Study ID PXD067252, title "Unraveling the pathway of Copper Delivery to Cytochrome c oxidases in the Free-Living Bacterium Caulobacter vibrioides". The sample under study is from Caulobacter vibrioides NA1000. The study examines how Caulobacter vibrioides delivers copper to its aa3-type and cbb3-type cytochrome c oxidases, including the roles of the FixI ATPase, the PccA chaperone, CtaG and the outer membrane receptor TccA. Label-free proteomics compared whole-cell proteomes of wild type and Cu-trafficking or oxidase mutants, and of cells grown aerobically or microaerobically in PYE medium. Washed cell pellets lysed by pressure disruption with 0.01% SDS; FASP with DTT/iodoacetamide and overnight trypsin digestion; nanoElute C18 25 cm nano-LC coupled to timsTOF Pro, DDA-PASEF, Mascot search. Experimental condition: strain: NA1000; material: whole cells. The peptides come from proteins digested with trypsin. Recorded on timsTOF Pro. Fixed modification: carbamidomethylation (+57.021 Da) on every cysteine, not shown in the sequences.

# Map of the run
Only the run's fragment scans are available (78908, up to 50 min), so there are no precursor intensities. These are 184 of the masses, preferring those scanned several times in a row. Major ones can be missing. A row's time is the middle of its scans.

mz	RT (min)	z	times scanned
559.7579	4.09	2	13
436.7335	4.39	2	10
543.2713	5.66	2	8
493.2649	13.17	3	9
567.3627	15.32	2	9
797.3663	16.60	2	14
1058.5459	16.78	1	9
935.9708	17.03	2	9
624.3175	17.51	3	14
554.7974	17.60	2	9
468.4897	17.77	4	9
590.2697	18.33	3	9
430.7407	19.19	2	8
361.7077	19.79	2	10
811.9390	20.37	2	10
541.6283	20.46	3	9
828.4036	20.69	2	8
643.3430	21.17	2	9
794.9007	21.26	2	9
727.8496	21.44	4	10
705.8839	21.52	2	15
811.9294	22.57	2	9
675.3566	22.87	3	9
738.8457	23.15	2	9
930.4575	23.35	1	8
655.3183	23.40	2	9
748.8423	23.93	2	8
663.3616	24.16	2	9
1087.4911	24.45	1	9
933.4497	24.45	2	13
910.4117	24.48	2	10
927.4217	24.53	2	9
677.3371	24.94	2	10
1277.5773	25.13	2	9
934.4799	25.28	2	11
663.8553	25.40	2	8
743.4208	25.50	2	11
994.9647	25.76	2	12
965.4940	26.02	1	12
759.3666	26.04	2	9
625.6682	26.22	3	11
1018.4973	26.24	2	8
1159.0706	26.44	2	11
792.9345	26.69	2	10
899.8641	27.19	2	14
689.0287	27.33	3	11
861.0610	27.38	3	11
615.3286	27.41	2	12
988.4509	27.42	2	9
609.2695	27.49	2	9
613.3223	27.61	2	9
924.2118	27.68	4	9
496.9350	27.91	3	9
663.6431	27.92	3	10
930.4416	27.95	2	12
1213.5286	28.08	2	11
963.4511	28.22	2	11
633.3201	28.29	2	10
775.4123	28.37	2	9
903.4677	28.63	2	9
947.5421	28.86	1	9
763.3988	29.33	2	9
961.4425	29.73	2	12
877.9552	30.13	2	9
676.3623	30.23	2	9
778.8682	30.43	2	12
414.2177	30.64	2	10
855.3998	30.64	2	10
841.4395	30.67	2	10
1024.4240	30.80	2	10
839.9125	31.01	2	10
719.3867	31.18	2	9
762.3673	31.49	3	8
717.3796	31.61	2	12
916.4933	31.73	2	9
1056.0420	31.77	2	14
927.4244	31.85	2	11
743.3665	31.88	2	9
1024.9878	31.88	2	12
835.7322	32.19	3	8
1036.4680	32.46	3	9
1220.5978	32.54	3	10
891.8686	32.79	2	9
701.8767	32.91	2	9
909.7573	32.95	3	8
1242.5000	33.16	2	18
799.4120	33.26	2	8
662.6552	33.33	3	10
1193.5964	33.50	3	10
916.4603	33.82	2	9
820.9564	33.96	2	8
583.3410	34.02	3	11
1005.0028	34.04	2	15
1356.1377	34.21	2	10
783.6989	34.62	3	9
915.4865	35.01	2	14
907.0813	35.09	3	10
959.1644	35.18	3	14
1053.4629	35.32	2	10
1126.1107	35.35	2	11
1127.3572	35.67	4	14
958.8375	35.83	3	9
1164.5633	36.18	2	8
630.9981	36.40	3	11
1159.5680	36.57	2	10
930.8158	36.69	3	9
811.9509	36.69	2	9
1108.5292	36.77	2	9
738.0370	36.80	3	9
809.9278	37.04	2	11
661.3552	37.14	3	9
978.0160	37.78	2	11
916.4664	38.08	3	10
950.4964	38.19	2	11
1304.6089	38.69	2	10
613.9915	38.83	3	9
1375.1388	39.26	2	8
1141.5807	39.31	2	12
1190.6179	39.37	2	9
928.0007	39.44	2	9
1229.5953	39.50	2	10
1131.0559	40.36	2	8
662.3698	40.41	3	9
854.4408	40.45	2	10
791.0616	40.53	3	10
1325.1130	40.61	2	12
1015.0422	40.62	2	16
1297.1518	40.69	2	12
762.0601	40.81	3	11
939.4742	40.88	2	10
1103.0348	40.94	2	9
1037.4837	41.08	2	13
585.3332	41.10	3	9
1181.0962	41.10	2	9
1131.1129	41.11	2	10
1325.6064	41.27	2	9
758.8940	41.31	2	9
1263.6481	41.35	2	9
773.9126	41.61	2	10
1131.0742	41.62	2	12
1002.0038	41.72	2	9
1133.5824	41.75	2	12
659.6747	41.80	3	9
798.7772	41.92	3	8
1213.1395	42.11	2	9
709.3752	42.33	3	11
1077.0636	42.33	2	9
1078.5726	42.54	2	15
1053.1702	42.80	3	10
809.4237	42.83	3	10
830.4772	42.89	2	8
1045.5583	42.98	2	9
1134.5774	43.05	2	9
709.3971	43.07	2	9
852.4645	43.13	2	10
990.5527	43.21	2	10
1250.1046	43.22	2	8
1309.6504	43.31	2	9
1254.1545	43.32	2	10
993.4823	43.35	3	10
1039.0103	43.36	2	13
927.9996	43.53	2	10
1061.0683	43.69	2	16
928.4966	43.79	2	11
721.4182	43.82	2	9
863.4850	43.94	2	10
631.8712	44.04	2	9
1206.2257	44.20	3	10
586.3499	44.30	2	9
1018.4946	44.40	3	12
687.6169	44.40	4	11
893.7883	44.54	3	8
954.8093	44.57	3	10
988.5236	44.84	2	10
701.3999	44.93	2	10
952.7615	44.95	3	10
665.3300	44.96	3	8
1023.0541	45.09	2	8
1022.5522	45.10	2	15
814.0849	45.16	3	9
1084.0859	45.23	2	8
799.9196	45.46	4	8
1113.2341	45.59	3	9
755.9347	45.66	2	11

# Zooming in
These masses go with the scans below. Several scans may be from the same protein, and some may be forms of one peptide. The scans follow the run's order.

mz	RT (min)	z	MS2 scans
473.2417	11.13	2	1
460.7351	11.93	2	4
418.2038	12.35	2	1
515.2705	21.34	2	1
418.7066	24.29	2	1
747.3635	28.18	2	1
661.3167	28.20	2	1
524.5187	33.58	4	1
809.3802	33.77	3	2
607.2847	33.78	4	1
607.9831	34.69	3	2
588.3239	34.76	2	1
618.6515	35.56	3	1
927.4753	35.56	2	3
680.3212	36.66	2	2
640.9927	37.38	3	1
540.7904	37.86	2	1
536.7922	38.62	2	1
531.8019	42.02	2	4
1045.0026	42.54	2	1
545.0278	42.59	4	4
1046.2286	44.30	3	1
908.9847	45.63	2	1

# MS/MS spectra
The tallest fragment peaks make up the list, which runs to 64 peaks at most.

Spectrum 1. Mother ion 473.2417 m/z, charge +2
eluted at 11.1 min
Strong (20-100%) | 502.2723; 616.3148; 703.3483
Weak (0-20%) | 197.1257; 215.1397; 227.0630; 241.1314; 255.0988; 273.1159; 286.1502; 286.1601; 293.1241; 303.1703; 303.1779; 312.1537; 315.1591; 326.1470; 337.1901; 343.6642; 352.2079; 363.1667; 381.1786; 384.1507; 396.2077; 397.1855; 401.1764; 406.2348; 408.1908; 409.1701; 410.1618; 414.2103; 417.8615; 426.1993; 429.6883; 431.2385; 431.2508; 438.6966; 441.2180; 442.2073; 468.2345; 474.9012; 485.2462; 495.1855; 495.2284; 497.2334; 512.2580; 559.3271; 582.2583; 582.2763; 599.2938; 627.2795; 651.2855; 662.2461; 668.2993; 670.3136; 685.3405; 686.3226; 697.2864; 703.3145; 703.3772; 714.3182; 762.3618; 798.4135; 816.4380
Matched peaks: 303.1779 [y2 +QR], 431.2385 [y3 +Q], 502.2723 [y4 +A], 616.3148 [y5 +N], 703.3483 [y6 +S], 816.4380 [y7 +L], 286.1502 [y2-NH3], 414.2103 [y3-NH3], 485.2462 [y4-NH3], 599.2938 [y5-NH3], 685.3405 [y6-H2O], 686.3226 [y6-NH3], 343.6642 [y6-NH3^2], 798.4135 [y7-H2O], 312.1537 [b3-H2O], 426.1993 [b4-H2O], 497.2334 [b5-H2O], 215.1397 [a2], 401.1764 [internal SNAQ], 442.2073 [internal NAQQ]
Peptide matches:
1. ELSNAQQR: 99%

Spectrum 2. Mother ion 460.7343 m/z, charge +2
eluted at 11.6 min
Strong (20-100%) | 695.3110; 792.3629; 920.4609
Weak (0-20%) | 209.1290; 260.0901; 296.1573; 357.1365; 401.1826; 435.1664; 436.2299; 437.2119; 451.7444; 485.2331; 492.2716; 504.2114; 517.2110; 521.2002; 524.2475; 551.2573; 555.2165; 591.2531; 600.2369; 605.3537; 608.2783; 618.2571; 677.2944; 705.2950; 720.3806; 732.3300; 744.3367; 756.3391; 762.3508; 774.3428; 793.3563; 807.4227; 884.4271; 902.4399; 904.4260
Matched peaks: 436.2299 [y3 +FNR], 551.2573 [y4 +D], 608.2783 [y5 +G], 695.3110 [y6 +S], 792.3629 [y7 +P], 485.2331 [b5], 591.2531 [y5-NH3], 677.2944 [y6-H2O], 209.1290 [b2-NH3], 296.1573 [b3-NH3], 920.4609 [parent], 260.0901 [internal SGD], 504.2114 [internal PSGDF]
Peptide matches:
1. KPSGDFNR: 99%

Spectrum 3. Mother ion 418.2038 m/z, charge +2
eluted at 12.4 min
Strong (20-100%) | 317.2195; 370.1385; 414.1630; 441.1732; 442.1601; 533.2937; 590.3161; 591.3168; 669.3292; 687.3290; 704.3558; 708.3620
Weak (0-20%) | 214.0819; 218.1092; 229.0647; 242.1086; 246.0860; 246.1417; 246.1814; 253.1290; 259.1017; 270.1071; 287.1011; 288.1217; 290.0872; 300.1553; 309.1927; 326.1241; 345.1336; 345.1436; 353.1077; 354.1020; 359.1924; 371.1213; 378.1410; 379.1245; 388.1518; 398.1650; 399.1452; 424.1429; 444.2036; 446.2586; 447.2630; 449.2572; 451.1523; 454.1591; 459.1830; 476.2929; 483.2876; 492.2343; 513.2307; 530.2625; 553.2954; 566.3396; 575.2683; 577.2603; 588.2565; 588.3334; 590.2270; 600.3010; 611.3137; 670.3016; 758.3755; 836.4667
Matched peaks: 246.1814 [y2 +VK], 317.2195 [y3 +A], 446.2586 [y4 +E], 533.2937 [y5 +S], 590.3161 [y6 +G], 704.3558 [y7 +N], 246.0860 [b2 +MN], 590.2270 [b6], 687.3290 [y7-NH3], 229.0647 [b2-NH3], 259.1017 [internal NGS], 270.1071 [internal SEA-H2O], 288.1217 [internal SEA], 300.1553 [internal EAV], 345.1436 [internal GSEA]
Peptide matches:
1. MNGSEAVK: 99%

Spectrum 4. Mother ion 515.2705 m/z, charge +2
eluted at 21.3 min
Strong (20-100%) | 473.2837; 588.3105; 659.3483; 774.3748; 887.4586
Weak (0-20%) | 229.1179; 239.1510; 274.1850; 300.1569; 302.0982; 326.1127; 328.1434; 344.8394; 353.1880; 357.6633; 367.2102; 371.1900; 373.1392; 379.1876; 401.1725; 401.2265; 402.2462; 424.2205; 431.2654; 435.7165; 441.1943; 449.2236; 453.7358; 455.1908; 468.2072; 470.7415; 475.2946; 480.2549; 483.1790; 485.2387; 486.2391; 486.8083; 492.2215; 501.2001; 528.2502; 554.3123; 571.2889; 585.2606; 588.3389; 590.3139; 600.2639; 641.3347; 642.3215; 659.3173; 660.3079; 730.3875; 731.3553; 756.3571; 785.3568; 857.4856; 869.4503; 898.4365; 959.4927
Matched peaks: 274.1850 [y2 +VR], 402.2462 [y3 +Q], 473.2837 [y4 +A], 588.3105 [y5 +D], 659.3483 [y6 +A], 774.3748 [y7 +D], 887.4586 [y8 +L], 371.1900 [b4], 756.3571 [b8], 571.2889 [y5-NH3], 641.3347 [y6-H2O], 642.3215 [y6-NH3], 869.4503 [y8-H2O], 435.7165 [y8-NH3^2], 470.7415 [y9-H2O^2], 424.2205 [b5-H2O], 229.1179 [internal LD], 300.1569 [internal ALD], 302.0982 [internal DAD]
Peptide matches:
1. AALDADAQVR: 99%

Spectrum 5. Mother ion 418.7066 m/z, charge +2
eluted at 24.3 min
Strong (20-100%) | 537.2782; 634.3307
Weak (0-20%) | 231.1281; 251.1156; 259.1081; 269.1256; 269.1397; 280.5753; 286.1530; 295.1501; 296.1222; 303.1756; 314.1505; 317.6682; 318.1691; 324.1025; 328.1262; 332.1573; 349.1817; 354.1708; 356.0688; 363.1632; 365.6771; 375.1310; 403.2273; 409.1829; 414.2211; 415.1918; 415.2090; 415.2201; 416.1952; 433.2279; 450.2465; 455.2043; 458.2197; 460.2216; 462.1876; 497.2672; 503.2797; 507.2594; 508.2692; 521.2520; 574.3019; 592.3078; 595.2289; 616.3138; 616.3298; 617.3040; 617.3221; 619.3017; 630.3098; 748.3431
Matched peaks: 303.1756 [y2 +QR], 450.2465 [y3 +F], 537.2782 [y4 +S], 269.1397 [y4^2], 634.3307 [y5 +P], 317.6682 [y5^2], 286.1530 [y2-NH3], 616.3138 [y5-H2O], 617.3040 [y5-NH3], 748.3431 [y6-NH3], 314.1505 [internal PSF-H2O], 332.1573 [internal PSF], 363.1632 [internal SFQ], 460.2216 [internal PSFQ]
Peptide matches:
1. AMPSFQR: 99%

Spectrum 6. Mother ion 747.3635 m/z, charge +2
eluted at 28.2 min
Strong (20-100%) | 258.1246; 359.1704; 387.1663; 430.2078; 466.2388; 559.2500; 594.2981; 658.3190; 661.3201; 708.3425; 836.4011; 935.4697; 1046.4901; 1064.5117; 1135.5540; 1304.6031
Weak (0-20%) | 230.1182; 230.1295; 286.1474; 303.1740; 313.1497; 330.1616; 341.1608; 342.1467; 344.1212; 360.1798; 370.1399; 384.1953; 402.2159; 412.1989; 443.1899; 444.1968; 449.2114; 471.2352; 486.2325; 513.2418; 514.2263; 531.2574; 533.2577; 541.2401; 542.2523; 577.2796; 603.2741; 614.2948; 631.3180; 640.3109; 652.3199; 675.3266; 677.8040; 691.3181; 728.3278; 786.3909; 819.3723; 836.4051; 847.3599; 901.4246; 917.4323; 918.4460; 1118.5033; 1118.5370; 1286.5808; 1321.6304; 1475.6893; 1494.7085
Matched peaks: 303.1740 [y2 +QR], 466.2388 [y3 +Y], 594.2981 [y4 +Q], 708.3425 [y5 +N], 836.4011 [y6 +Q], 935.4697 [y7 +V], 1064.5117 [y8 +E], 1135.5540 [y9 +A], 1321.6304 [y10 +W], 661.3201 [y10^2], 359.1704 [b3 +TAW], 430.2078 [b4 +A], 559.2500 [b5 +E], 658.3190 [b6 +V], 286.1474 [y2-NH3], 449.2114 [y3-NH3], 577.2796 [y4-NH3], 691.3181 [y5-NH3], 819.3723 [y6-NH3], 918.4460 [y7-NH3], 1046.4901 [y8-H2O], 1304.6031 [y10-NH3], 652.3199 [y10-H2O^2], 341.1608 [b3-H2O], 412.1989 [b4-H2O], 541.2401 [b5-H2O], 640.3109 [b6-H2O], 402.2159 [a4], 531.2574 [a5], 230.1295 [internal AW-CO], 258.1246 [internal AW], 387.1663 [internal WAE], 486.2325 [internal WAEV]
Peptide matches:
1. TAWAEVQNQYQR: 99%

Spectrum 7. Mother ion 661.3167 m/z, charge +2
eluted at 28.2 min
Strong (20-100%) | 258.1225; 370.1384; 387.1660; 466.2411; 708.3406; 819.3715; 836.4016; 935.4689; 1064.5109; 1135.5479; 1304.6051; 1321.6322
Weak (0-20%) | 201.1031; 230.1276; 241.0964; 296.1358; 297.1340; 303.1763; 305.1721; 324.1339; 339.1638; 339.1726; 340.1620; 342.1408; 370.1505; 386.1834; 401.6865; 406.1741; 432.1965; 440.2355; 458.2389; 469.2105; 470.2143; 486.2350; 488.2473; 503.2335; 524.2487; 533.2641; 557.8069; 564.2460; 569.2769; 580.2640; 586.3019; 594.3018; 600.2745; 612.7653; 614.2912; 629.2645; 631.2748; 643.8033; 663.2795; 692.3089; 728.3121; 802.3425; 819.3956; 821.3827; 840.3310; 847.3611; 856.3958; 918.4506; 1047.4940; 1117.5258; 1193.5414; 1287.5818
Compared with scan 6, this peptide measures about 172.09 Da lighter. Recurring here: scan 6's y2, y3, y4, y5, y6, y7, y8 and y9. Moved by the same mass: scan 6's b5 to 387.1660 (b3 here), b6 to 486.2350 (b4 here).
Matched peaks: 303.1763 [y2 +QR], 466.2411 [y3 +Y], 594.3018 [y4 +Q], 708.3406 [y5 +N], 836.4016 [y6 +Q], 935.4689 [y7 +V], 1064.5109 [y8 +E], 1135.5479 [y9 +A], 258.1225 [b2 +WA], 387.1660 [b3 +E], 486.2350 [b4 +V], 614.2912 [b5 +Q], 856.3958 [b7 +NQ], 819.3715 [y6-NH3], 918.4506 [y7-NH3], 1047.4940 [y8-NH3], 524.2487 [y8-NH3^2], 1117.5258 [y9-H2O], 230.1276 [a2], 458.2389 [a4], 586.3019 [a5], 1321.6322 [parent], 406.1741 [internal NQY]
Peptide matches:
1. WAEVQNQYQR: 99%

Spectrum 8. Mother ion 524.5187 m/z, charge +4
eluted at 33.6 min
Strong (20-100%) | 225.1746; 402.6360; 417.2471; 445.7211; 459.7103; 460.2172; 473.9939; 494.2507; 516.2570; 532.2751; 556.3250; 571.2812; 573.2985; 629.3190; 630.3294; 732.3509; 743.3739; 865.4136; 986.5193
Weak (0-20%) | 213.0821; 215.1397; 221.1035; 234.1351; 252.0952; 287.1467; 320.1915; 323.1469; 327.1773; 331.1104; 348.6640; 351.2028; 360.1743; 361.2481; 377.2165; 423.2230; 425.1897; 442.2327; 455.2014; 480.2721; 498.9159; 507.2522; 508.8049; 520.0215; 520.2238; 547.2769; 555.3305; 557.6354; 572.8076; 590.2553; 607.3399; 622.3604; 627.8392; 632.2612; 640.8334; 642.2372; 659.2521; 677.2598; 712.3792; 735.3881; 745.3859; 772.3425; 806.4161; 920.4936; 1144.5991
Matched peaks: 417.2471 [y3 +LER], 532.2751 [y4 +D], 629.3190 [y5 +P], 743.3739 [y6 +N], 557.6354 [y14^3], 732.3509 [b7], 459.7103 [b8^2 +W], 516.2570 [b9^2 +L], 1144.5991 [b10 +I], 572.8076 [b10^2], 507.2522 [b9-H2O^2], 520.0215 [parent-H2O^4], 323.1469 [internal AHN], 494.2507 [internal IHGW]
Peptide matches:
1. GEHTIHGWLIAHNPDLER: 99%

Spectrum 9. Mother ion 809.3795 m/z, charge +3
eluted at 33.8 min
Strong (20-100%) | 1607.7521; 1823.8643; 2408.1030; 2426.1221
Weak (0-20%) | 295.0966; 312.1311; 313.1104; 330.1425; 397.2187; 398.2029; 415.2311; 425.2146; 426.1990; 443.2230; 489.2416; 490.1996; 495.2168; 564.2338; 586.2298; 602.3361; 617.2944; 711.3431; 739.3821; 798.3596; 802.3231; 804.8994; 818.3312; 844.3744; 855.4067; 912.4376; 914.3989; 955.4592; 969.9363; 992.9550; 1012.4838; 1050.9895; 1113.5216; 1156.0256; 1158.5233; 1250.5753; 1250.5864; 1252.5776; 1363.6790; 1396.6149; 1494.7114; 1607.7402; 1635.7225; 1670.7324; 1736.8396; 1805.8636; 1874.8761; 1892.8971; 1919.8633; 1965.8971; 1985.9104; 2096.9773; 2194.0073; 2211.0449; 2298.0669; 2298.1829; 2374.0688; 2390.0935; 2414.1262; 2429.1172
Matched peaks: 489.2416 [y4], 602.3361 [y5 +L], 739.3821 [y6 +H], 955.4592 [y8 +TD], 1012.4838 [y9 +G], 1113.5216 [y10 +T], 1250.5864 [y11 +H], 1363.6790 [y12 +L], 1494.7114 [y13 +M], 1736.8396 [y15 +EI], 1823.8643 [y16 +S], 912.4376 [y16^2], 2096.9773 [y18 +LC], 2211.0449 [y19 +N], 2298.0669 [y20 +S], 330.1425 [b3 +QSN], 443.2230 [b4 +L], 844.3744 [b15^2], 617.2944 [y11-NH3^2], 1805.8636 [y16-H2O], 1965.8971 [y17-H2O], 2194.0073 [y19-NH3], 312.1311 [b3-H2O], 313.1104 [b3-NH3], 425.2146 [b4-H2O], 426.1990 [b4-NH3], 586.2298 [b5-NH3], 914.3989 [b8-H2O], 1158.5233 [b10-H2O], 1396.6149 [b12-H2O], 1670.7324 [b15-NH3], 1919.8633 [b17-H2O], 415.2311 [a4], 2426.1221 [parent], 490.1996 [internal LCSE]
Peptide matches:
1. QSNLCSEIMLHTGTDHLGQER: 99%

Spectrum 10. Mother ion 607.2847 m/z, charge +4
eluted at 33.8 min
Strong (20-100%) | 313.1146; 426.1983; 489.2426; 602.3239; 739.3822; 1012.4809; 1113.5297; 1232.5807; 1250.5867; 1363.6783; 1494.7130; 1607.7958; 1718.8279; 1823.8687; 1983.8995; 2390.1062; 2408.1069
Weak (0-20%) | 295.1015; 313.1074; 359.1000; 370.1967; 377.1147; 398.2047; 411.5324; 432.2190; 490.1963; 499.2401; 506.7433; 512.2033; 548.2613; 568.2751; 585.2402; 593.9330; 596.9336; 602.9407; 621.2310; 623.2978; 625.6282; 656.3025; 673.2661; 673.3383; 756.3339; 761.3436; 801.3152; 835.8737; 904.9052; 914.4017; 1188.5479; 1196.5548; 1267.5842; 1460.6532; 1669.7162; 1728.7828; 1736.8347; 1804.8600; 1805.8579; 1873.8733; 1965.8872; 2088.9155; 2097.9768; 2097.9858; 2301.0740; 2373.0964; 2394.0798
Same neutral mass as scan 9, in a different charge state and at about the same time. Shared peaks include that scan's y6, y9, y10, y11, y12, y13, y15 and y16.
Matched peaks: 432.2190 [y3 +QER], 489.2426 [y4 +G], 602.3239 [y5 +L], 739.3822 [y6 +H], 370.1967 [y6^2], 1012.4809 [y9 +GTD], 506.7433 [y9^2], 1113.5297 [y10 +T], 1250.5867 [y11 +H], 1363.6783 [y12 +L], 1494.7130 [y13 +M], 1607.7958 [y14 +I], 1736.8347 [y15 +E], 1823.8687 [y16 +S], 1983.8995 [y17 +C], 548.2613 [y10-H2O^2], 1232.5807 [y11-H2O], 673.3383 [y12-H2O^2], 1718.8279 [y15-H2O], 1805.8579 [y16-H2O], 1965.8872 [y17-H2O], 313.1146 [b3-NH3], 426.1983 [b4-NH3], 585.2402 [b5-H2O], 673.2661 [b6-NH3], 801.3152 [b7-H2O], 914.4017 [b8-H2O], 1669.7162 [b15-H2O], 359.1000 [internal CSE-H2O], 377.1147 [internal CSE], 490.1963 [internal LCSE]
Peptide matches:
1. QSNLCSEIMLHTGTDHLGQER: 99%

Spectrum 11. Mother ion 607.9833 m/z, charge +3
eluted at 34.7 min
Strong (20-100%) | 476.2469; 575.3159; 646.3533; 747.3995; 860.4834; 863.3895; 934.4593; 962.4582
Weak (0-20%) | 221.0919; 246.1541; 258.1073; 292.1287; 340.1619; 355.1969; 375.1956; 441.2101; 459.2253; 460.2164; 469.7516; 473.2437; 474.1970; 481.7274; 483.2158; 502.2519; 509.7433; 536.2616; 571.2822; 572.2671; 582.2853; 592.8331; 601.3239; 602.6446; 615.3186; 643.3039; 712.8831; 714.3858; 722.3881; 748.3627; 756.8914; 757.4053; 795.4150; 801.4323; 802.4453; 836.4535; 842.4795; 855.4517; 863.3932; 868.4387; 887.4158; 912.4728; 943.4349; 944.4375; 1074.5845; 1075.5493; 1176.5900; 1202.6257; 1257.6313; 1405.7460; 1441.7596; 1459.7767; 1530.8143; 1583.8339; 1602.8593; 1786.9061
Matched peaks: 246.1541 [y2 +AR], 375.1956 [y3 +E], 476.2469 [y4 +T], 575.3159 [y5 +V], 646.3533 [y6 +A], 747.3995 [y7 +T], 860.4834 [y8 +L], 1074.5845 [y10 +DV], 1459.7767 [y13 +QEK], 1530.8143 [y14 +A], 801.4323 [y15^2 +A], 221.0919 [b2 +GY], 292.1287 [b3 +A], 748.3627 [b7], 863.3895 [b8 +D], 962.4582 [b9 +V], 481.7274 [b9^2], 1075.5493 [b10 +L], 1176.5900 [b11 +T], 842.4795 [y8-H2O], 592.8331 [y11-H2O^2], 1441.7596 [y13-H2O], 1583.8339 [y15-H2O], 474.1970 [b5-NH3], 934.4593 [a9], 258.1073 [internal QE]
Peptide matches:
1. GYAAQEKDVLTAVTEAR: 99%

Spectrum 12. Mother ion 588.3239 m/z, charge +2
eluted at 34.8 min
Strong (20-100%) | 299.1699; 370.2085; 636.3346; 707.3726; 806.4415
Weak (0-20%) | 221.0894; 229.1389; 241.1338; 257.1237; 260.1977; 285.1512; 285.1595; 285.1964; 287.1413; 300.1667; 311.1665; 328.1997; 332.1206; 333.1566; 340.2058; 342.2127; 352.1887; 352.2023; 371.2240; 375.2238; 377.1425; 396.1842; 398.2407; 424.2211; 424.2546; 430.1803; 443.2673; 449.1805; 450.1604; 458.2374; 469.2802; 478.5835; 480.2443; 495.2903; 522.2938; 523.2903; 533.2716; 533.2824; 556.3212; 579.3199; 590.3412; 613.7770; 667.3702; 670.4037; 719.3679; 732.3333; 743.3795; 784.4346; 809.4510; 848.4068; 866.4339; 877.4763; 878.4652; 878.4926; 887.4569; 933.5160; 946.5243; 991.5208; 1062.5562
Matched peaks: 260.1977 [y2 +LK], 375.2238 [y3 +D], 522.2938 [y4 +F], 579.3199 [y5 +G], 636.3346 [y6 +G], 707.3726 [y7 +A], 806.4415 [y8 +V], 877.4763 [y9 +A], 991.5208 [y10 +N], 1062.5562 [y11 +A], 299.1699 [b3 +LAN], 370.2085 [b4 +A], 469.2802 [b5 +V], 352.2023 [b4-H2O], 523.2903 [b6-NH3], 342.2127 [a4], 257.1237 [internal ANA], 333.1566 [internal AGGF], 377.1425 [internal GGFD]
Peptide matches:
1. LANAVAGGFDLK: 99%

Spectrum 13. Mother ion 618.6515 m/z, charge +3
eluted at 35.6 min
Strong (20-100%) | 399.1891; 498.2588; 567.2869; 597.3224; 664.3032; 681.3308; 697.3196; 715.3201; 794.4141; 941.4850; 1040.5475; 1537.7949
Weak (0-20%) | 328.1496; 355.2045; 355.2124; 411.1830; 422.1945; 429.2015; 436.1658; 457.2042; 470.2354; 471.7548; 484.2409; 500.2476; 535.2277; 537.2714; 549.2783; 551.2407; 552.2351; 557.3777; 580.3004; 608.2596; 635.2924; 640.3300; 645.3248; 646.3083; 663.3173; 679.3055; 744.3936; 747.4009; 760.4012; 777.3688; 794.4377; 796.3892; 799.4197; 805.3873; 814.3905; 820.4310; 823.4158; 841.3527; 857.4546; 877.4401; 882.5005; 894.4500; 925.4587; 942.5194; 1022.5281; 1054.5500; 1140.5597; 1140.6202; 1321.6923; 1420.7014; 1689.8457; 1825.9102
Matched peaks: 355.2124 [y3 +HAK], 470.2354 [y4 +D], 567.2869 [y5 +P], 681.3308 [y6 +N], 794.4141 [y7 +L], 941.4850 [y8 +F], 1040.5475 [y9 +V], 1537.7949 [y14], 715.3201 [b8], 814.3905 [b9 +V], 549.2783 [y5-H2O], 663.3173 [y6-H2O], 664.3032 [y6-NH3], 1022.5281 [y9-H2O], 597.3224 [y11-NH3^2], 1321.6923 [y12-H2O], 760.4012 [y14-H2O^2], 697.3196 [b8-H2O], 796.3892 [b9-H2O], 328.1496 [internal PTE], 399.1891 [internal PTEA]
Peptide matches:
1. AGSTPTEAVVFLNPDHAK: 99%

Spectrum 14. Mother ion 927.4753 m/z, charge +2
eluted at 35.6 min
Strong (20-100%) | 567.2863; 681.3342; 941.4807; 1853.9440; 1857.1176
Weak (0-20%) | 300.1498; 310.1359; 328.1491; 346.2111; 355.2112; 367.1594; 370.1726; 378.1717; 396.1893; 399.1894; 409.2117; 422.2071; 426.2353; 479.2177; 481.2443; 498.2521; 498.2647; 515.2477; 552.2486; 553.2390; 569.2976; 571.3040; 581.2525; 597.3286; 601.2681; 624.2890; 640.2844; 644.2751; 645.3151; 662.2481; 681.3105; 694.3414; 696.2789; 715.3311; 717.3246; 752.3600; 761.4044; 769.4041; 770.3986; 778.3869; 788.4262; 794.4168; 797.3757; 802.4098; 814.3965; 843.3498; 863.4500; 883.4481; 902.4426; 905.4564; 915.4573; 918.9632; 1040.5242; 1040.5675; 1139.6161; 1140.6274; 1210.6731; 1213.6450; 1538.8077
The same neutral mass as scan 13, at another charge and at about the same time. Shared peaks include that scan's b8, b9, y3, y5, y6, y7, y8 and y9.
Matched peaks: 355.2112 [y3 +HAK], 567.2863 [y5 +PD], 681.3342 [y6 +N], 794.4168 [y7 +L], 941.4807 [y8 +F], 1040.5675 [y9 +V], 1139.6161 [y10 +V], 1210.6731 [y11 +A], 769.4041 [y14^2 +PTE], 863.4500 [y16^2 +ST], 515.2477 [b6], 715.3311 [b8 +EA], 814.3965 [b9 +V], 597.3286 [y11-NH3^2], 883.4481 [y17-NH3^2], 396.1893 [b5-H2O], 918.9632 [parent-NH3^2], 1853.9440 [parent], 328.1491 [internal PTE], 346.2111 [internal VVF], 399.1894 [internal PTEA], 1140.6274 [y10 isotope]
Peptide matches:
1. AGSTPTEAVVFLNPDHAK: 99%

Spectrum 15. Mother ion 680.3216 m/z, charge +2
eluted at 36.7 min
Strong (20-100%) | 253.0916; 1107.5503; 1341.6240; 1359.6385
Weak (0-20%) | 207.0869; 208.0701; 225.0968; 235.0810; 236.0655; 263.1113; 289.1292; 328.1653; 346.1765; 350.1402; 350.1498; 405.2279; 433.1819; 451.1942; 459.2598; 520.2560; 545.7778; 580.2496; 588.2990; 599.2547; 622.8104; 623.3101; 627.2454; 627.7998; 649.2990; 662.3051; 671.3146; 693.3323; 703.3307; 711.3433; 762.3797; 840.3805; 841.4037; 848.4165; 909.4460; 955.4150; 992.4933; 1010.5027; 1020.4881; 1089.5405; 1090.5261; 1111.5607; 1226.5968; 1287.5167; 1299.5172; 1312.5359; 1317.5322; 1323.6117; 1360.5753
Matched peaks: 405.2279 [y3 +VMR], 520.2560 [y4 +D], 649.2990 [y5 +E], 762.3797 [y6 +I], 909.4460 [y7 +F], 1010.5027 [y8 +T], 1107.5503 [y9 +P], 622.8104 [y10^2 +H], 253.0916 [b2 +DH], 350.1498 [b3 +P], 451.1942 [b4 +T], 711.3433 [b6 +FI], 840.3805 [b7 +E], 955.4150 [b8 +D], 289.1292 [y2-NH3], 992.4933 [y8-H2O], 1089.5405 [y9-H2O], 1090.5261 [y9-NH3], 1226.5968 [y10-H2O], 235.0810 [b2-H2O], 433.1819 [b4-H2O], 580.2496 [b5-H2O], 693.3323 [b6-H2O], 225.0968 [a2], 671.3146 [parent-H2O^2], 1359.6385 [parent], 328.1653 [internal PTF-H2O], 346.1765 [internal PTF], 459.2598 [internal PTFI], 588.2990 [internal PTFIE], 703.3307 [internal PTFIED], 623.3101 [y10^2 isotope]
Peptide matches:
1. DHPTFIEDVMR: 99%

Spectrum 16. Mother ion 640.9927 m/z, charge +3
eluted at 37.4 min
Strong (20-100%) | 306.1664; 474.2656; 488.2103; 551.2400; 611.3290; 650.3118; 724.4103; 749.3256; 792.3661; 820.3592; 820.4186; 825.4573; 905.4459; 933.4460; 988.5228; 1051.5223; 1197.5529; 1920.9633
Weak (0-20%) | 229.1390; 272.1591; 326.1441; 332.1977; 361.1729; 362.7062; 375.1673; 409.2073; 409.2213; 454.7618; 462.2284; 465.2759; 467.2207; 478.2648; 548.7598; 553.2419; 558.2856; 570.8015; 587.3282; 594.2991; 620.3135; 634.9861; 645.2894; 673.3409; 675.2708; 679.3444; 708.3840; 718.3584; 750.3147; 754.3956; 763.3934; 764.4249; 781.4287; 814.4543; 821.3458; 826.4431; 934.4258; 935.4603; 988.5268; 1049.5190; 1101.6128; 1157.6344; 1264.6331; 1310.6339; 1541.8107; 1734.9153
Matched peaks: 474.2656 [y4], 611.3290 [y5 +H], 306.1664 [y5^2], 724.4103 [y6 +L], 362.7062 [y6^2], 825.4573 [y7 +T], 988.5228 [y8 +Y], 1101.6128 [y9 +L], 488.2103 [b4], 749.3256 [b7 +FGG], 375.1673 [b7^2], 820.3592 [b8 +A], 933.4460 [b9 +L], 467.2207 [b9^2], 548.7598 [b10^2 +Y], 1197.5529 [b11 +T], 1310.6339 [b12 +L], 594.2991 [y5-NH3], 708.3840 [y13-H2O^2], 675.2708 [b6-NH3], 792.3661 [a8], 905.4459 [a9], 634.9861 [parent-H2O^3], 1920.9633 [parent]
Peptide matches:
1. RDTDFGGALYTLHLGER: 99%
Looks chimeric with: ANPPHVGVVGATGLVGGMMR [z=3] - 551.2400 [y5], 650.3118 [y6], 673.3409 [b7], 763.3934 [y7], 820.4186 [y8], 1049.5190 [y11], 1734.9153 [y18]

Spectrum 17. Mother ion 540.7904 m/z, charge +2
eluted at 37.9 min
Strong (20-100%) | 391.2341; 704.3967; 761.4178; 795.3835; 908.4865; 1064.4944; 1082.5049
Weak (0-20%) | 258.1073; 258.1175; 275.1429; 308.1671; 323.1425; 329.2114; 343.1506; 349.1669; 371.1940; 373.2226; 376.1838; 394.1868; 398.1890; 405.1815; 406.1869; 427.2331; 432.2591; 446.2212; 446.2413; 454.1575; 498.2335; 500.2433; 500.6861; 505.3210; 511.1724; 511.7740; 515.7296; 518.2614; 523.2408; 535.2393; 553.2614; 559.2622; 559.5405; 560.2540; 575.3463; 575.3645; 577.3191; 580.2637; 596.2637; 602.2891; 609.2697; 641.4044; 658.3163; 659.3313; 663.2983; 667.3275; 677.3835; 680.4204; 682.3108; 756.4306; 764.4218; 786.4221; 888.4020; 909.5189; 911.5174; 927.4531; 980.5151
Matched peaks: 391.2341 [y3 +PFK], 704.3967 [y6 +EAL], 761.4178 [y7 +G], 908.4865 [y8 +F], 373.2226 [y3-H2O], 258.1073 [internal GEA], 371.1940 [internal GEAL]
Peptide matches:
1. TAFGEALPFK: 99%

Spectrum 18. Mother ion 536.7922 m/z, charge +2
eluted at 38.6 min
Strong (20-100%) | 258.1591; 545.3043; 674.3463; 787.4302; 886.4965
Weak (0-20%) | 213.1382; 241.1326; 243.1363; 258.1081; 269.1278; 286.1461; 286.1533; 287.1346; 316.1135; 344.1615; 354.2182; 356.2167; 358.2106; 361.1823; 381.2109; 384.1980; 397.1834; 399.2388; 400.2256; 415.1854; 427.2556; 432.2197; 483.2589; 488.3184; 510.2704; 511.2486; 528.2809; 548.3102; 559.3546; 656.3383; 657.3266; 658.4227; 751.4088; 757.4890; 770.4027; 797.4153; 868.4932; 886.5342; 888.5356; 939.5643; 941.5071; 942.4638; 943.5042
Matched peaks: 361.1823 [y3 +ADR], 432.2197 [y4 +A], 545.3043 [y5 +L], 674.3463 [y6 +E], 787.4302 [y7 +I], 886.4965 [y8 +V], 286.1533 [b2 +WV], 399.2388 [b3 +I], 528.2809 [b4 +E], 656.3383 [y6-H2O], 770.4027 [y7-NH3], 868.4932 [y8-H2O], 510.2704 [b4-H2O], 258.1591 [a2], 258.1081 [internal AAD], 356.2167 [internal IEL], 427.2556 [internal IELA]
Peptide matches:
1. WVIELAADR: 99%

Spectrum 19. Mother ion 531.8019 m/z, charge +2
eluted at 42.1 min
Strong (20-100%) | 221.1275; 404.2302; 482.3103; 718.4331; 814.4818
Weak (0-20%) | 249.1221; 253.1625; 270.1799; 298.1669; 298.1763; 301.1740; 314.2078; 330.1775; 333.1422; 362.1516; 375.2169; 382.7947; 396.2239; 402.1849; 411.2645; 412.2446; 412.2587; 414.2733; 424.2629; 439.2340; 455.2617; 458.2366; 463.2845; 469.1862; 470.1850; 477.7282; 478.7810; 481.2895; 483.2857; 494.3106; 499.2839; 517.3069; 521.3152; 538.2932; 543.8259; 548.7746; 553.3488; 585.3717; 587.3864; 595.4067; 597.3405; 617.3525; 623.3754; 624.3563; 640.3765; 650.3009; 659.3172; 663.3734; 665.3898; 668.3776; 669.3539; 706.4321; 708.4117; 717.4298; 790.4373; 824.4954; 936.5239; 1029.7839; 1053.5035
Matched peaks: 404.2302 [y3 +WAK], 517.3069 [y4 +L], 717.4298 [y6 +SL], 814.4818 [y7 +P], 249.1221 [b2 +TF], 221.1275 [a2], 298.1763 [internal PSL], 314.2078 [internal SLL], 597.3405 [internal PSLLW], 668.3776 [internal PSLLWA]
Peptide matches:
1. TFPSLLWAK: 95%

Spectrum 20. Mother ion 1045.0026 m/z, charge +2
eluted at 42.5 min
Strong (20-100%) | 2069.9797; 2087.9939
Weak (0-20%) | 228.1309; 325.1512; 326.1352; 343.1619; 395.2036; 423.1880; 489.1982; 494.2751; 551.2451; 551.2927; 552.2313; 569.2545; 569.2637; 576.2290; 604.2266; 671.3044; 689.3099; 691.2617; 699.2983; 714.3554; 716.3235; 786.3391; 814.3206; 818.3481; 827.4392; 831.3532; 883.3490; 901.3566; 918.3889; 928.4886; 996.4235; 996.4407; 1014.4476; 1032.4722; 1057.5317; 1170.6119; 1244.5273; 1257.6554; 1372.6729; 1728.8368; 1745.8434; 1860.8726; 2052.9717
Matched peaks: no assignments
Peptide matches: not identified
Part of the spectrum fits: QVDPEFDSIETLYGVGYR [z=2] - 343.1619 [b3], 395.2036 [y3], 494.2751 [y4], 551.2927 [y5], 569.2545 [b5], 714.3554 [y6], 716.3235 [b6], 827.4392 [y7], 831.3532 [b7], 918.3889 [b8], 928.4886 [y8], 1057.5317 [y9], 1170.6119 [y10], 1257.6554 [y11], 1372.6729 [y12], 1745.8434 [y15], 1860.8726 [y16]

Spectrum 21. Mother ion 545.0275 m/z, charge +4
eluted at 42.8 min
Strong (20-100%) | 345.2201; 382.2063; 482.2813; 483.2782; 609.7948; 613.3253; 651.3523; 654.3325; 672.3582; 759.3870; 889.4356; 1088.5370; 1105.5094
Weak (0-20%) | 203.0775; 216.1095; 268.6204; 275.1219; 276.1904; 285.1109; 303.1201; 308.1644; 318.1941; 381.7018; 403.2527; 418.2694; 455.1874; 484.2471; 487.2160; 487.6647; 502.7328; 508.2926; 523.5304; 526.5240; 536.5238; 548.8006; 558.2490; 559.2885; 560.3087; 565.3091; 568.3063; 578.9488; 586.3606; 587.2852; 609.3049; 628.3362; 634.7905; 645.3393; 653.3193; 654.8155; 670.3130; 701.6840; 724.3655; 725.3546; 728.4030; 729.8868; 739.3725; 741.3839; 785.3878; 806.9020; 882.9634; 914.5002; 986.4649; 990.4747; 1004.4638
Matched peaks: 345.2201 [y3 +AVR], 482.2813 [y4 +H], 613.3253 [y5 +M], 889.4356 [y7 +EF], 1004.4638 [y8 +D], 502.7328 [y8^2], 1105.5094 [y9 +T], 609.7948 [y10^2 +I], 653.3193 [y11^2 +S], 806.9020 [y14^2 +HGL], 565.3091 [b5], 759.3870 [b7 +HG], 986.4649 [y8-H2O], 741.3839 [b7-H2O], 487.2160 [internal FMHA]
Peptide matches:
1. SLNLHHGLSITDEFMHAVR: 99%

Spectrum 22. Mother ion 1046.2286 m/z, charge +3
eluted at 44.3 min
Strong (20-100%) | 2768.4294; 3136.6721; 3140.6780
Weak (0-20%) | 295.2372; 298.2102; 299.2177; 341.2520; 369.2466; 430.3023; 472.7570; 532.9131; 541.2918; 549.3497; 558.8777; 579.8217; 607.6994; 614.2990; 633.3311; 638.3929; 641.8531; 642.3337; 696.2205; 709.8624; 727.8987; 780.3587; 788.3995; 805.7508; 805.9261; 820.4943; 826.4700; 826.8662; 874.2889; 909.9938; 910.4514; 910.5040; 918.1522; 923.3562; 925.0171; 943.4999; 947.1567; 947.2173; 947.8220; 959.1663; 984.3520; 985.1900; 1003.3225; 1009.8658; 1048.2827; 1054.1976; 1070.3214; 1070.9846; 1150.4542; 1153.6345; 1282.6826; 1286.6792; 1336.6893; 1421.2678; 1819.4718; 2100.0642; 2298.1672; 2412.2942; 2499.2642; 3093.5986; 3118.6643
Matched peaks: 943.4999 [y8], 1153.6345 [y10 +PI], 1282.6826 [y11 +E], 641.8531 [y11^2], 805.9261 [y15^2], 2412.2942 [y23], 2499.2642 [y24 +S], 2768.4294 [y27 +PTA], 947.1567 [y28^3 +A], 298.2102 [b3 +LAI], 369.2466 [b4 +A], 638.3929 [b7 +PTA], 633.3311 [y11-NH3^2], 549.3497 [b6-H2O], 820.4943 [b9-H2O], 341.2520 [a4], 3136.6721 [parent]
Peptide matches:
1. LAIAPTASISIICGGTSAGIEPIPANIYTHK: 90%

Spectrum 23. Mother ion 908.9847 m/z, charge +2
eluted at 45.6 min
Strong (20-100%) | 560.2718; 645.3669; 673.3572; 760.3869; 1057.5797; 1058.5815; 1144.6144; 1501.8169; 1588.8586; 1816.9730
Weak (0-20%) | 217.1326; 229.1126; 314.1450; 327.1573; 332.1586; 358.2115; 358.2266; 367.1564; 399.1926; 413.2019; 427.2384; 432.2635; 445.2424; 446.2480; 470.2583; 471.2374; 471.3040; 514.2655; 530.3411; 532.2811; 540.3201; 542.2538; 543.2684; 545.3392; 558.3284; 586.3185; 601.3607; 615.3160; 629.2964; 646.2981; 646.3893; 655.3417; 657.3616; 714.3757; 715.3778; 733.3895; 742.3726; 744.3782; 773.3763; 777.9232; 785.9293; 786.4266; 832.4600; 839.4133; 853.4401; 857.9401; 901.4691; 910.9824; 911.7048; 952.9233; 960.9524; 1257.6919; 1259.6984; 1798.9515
Matched peaks: 432.2635 [y4], 545.3392 [y5 +L], 646.3893 [y6 +T], 832.4600 [y7 +W], 1057.5797 [y9 +PQ], 1144.6144 [y10 +S], 1257.6919 [y11 +L], 1501.8169 [y13 +PF], 1588.8586 [y14 +S], 413.2019 [b4], 560.2718 [b5 +F], 673.3572 [b6 +L], 760.3869 [b7 +S], 785.9293 [y14-H2O^2], 786.4266 [y14-NH3^2], 542.2538 [b5-H2O], 655.3417 [b6-H2O], 742.3726 [b7-H2O], 332.1586 [internal SPF], 358.2115 [internal PFL], 445.2424 [internal SPFL]
Peptide matches:
1. LDSPFLSPQWTLSVAR: 99%

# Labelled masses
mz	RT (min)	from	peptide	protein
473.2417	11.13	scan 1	ELSNAQQR	hfsK
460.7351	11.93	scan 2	KPSGDFNR	Ribonucleoside-diphosphate reductase (A0A0H3CC10)
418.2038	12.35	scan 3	MNGSEAVK	Ribonucleoside-diphosphate reductase (A0A0H3CC10)
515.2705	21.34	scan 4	AALDADAQVR	Low-specificity L-threonine aldolase (A0A0H3CBP0)
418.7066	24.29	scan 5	AMPSFQR	Ribonucleoside-diphosphate reductase (A0A0H3CC10)
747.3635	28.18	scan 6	TAWAEVQNQYQR	LemA protein (A0A0H3CDF3)
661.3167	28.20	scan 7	WAEVQNQYQR	LemA protein (A0A0H3CDF3)
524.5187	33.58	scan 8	GEHTIHGWLIAHNPDLER	hfsK
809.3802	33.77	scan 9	QSNLCSEIMLHTGTDHLGQER	Ribonucleoside-diphosphate reductase (A0A0H3CC10)
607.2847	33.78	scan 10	QSNLCSEIMLHTGTDHLGQER	Ribonucleoside-diphosphate reductase (A0A0H3CC10)
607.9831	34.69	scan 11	GYAAQEKDVLTAVTEAR	LemA protein (A0A0H3CDF3)
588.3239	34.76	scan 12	LANAVAGGFDLK	Low-specificity L-threonine aldolase (A0A0H3CBP0)
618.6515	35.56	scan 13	AGSTPTEAVVFLNPDHAK	Low-specificity L-threonine aldolase (A0A0H3CBP0)
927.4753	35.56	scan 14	AGSTPTEAVVFLNPDHAK	Low-specificity L-threonine aldolase (A0A0H3CBP0)
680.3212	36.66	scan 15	DHPTFIEDVMR	Ribonucleoside-diphosphate reductase (A0A0H3CC10)
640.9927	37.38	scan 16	RDTDFGGALYTLHLGER	hfsK
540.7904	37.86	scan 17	TAFGEALPFK	TVP38/TMEM64 family membrane protein (A0A0H3C414)
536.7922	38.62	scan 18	WVIELAADR	Ribonucleoside-diphosphate reductase (A0A0H3CC10)
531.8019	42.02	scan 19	TFPSLLWAK	LemA protein (A0A0H3CDF3)
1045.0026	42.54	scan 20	unlabelled	-
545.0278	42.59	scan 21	SLNLHHGLSITDEFMHAVR	Ribonucleoside-diphosphate reductase (A0A0H3CC10)
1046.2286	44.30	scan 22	LAIAPTASISIICGGTSAGIEPIPANIYTHK	Ribonucleoside-diphosphate reductase (A0A0H3CC10)
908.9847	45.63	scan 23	LDSPFLSPQWTLSVAR	hfsK

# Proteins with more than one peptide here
- Scans 1, 8, 16 and 23: 4 peptides of GNAT-family holdfast biogenesis protein HfsK (hfsK, A0A0H3CE47). These scans cover residues 29-44, 224-240, 250-267 and 302-309 of its 361 residues.
- Scans 2, 3, 5, 9, 10, 15, 18, 21 and 22: 8 peptides of Ribonucleoside-diphosphate reductase (CCNA_03607, A0A0H3CC10). These scans cover residues 3-10, 210-217, 219-237, 286-292, 300-320, 339-349, 447-477 and 539-547 of its 627 residues.
- Scans 4, 12, 13 and 14: 3 peptides of Low-specificity L-threonine aldolase (CCNA_03190, A0A0H3CBP0). These scans cover residues 53-62, 181-192 and 209-226 of its 344 residues.
- Scans 6, 7, 11 and 19: 4 peptides of LemA protein (CCNA_03568, A0A0H3CDF3). These scans cover residues 43-54, 68-84 and 170-178 of its 216 residues.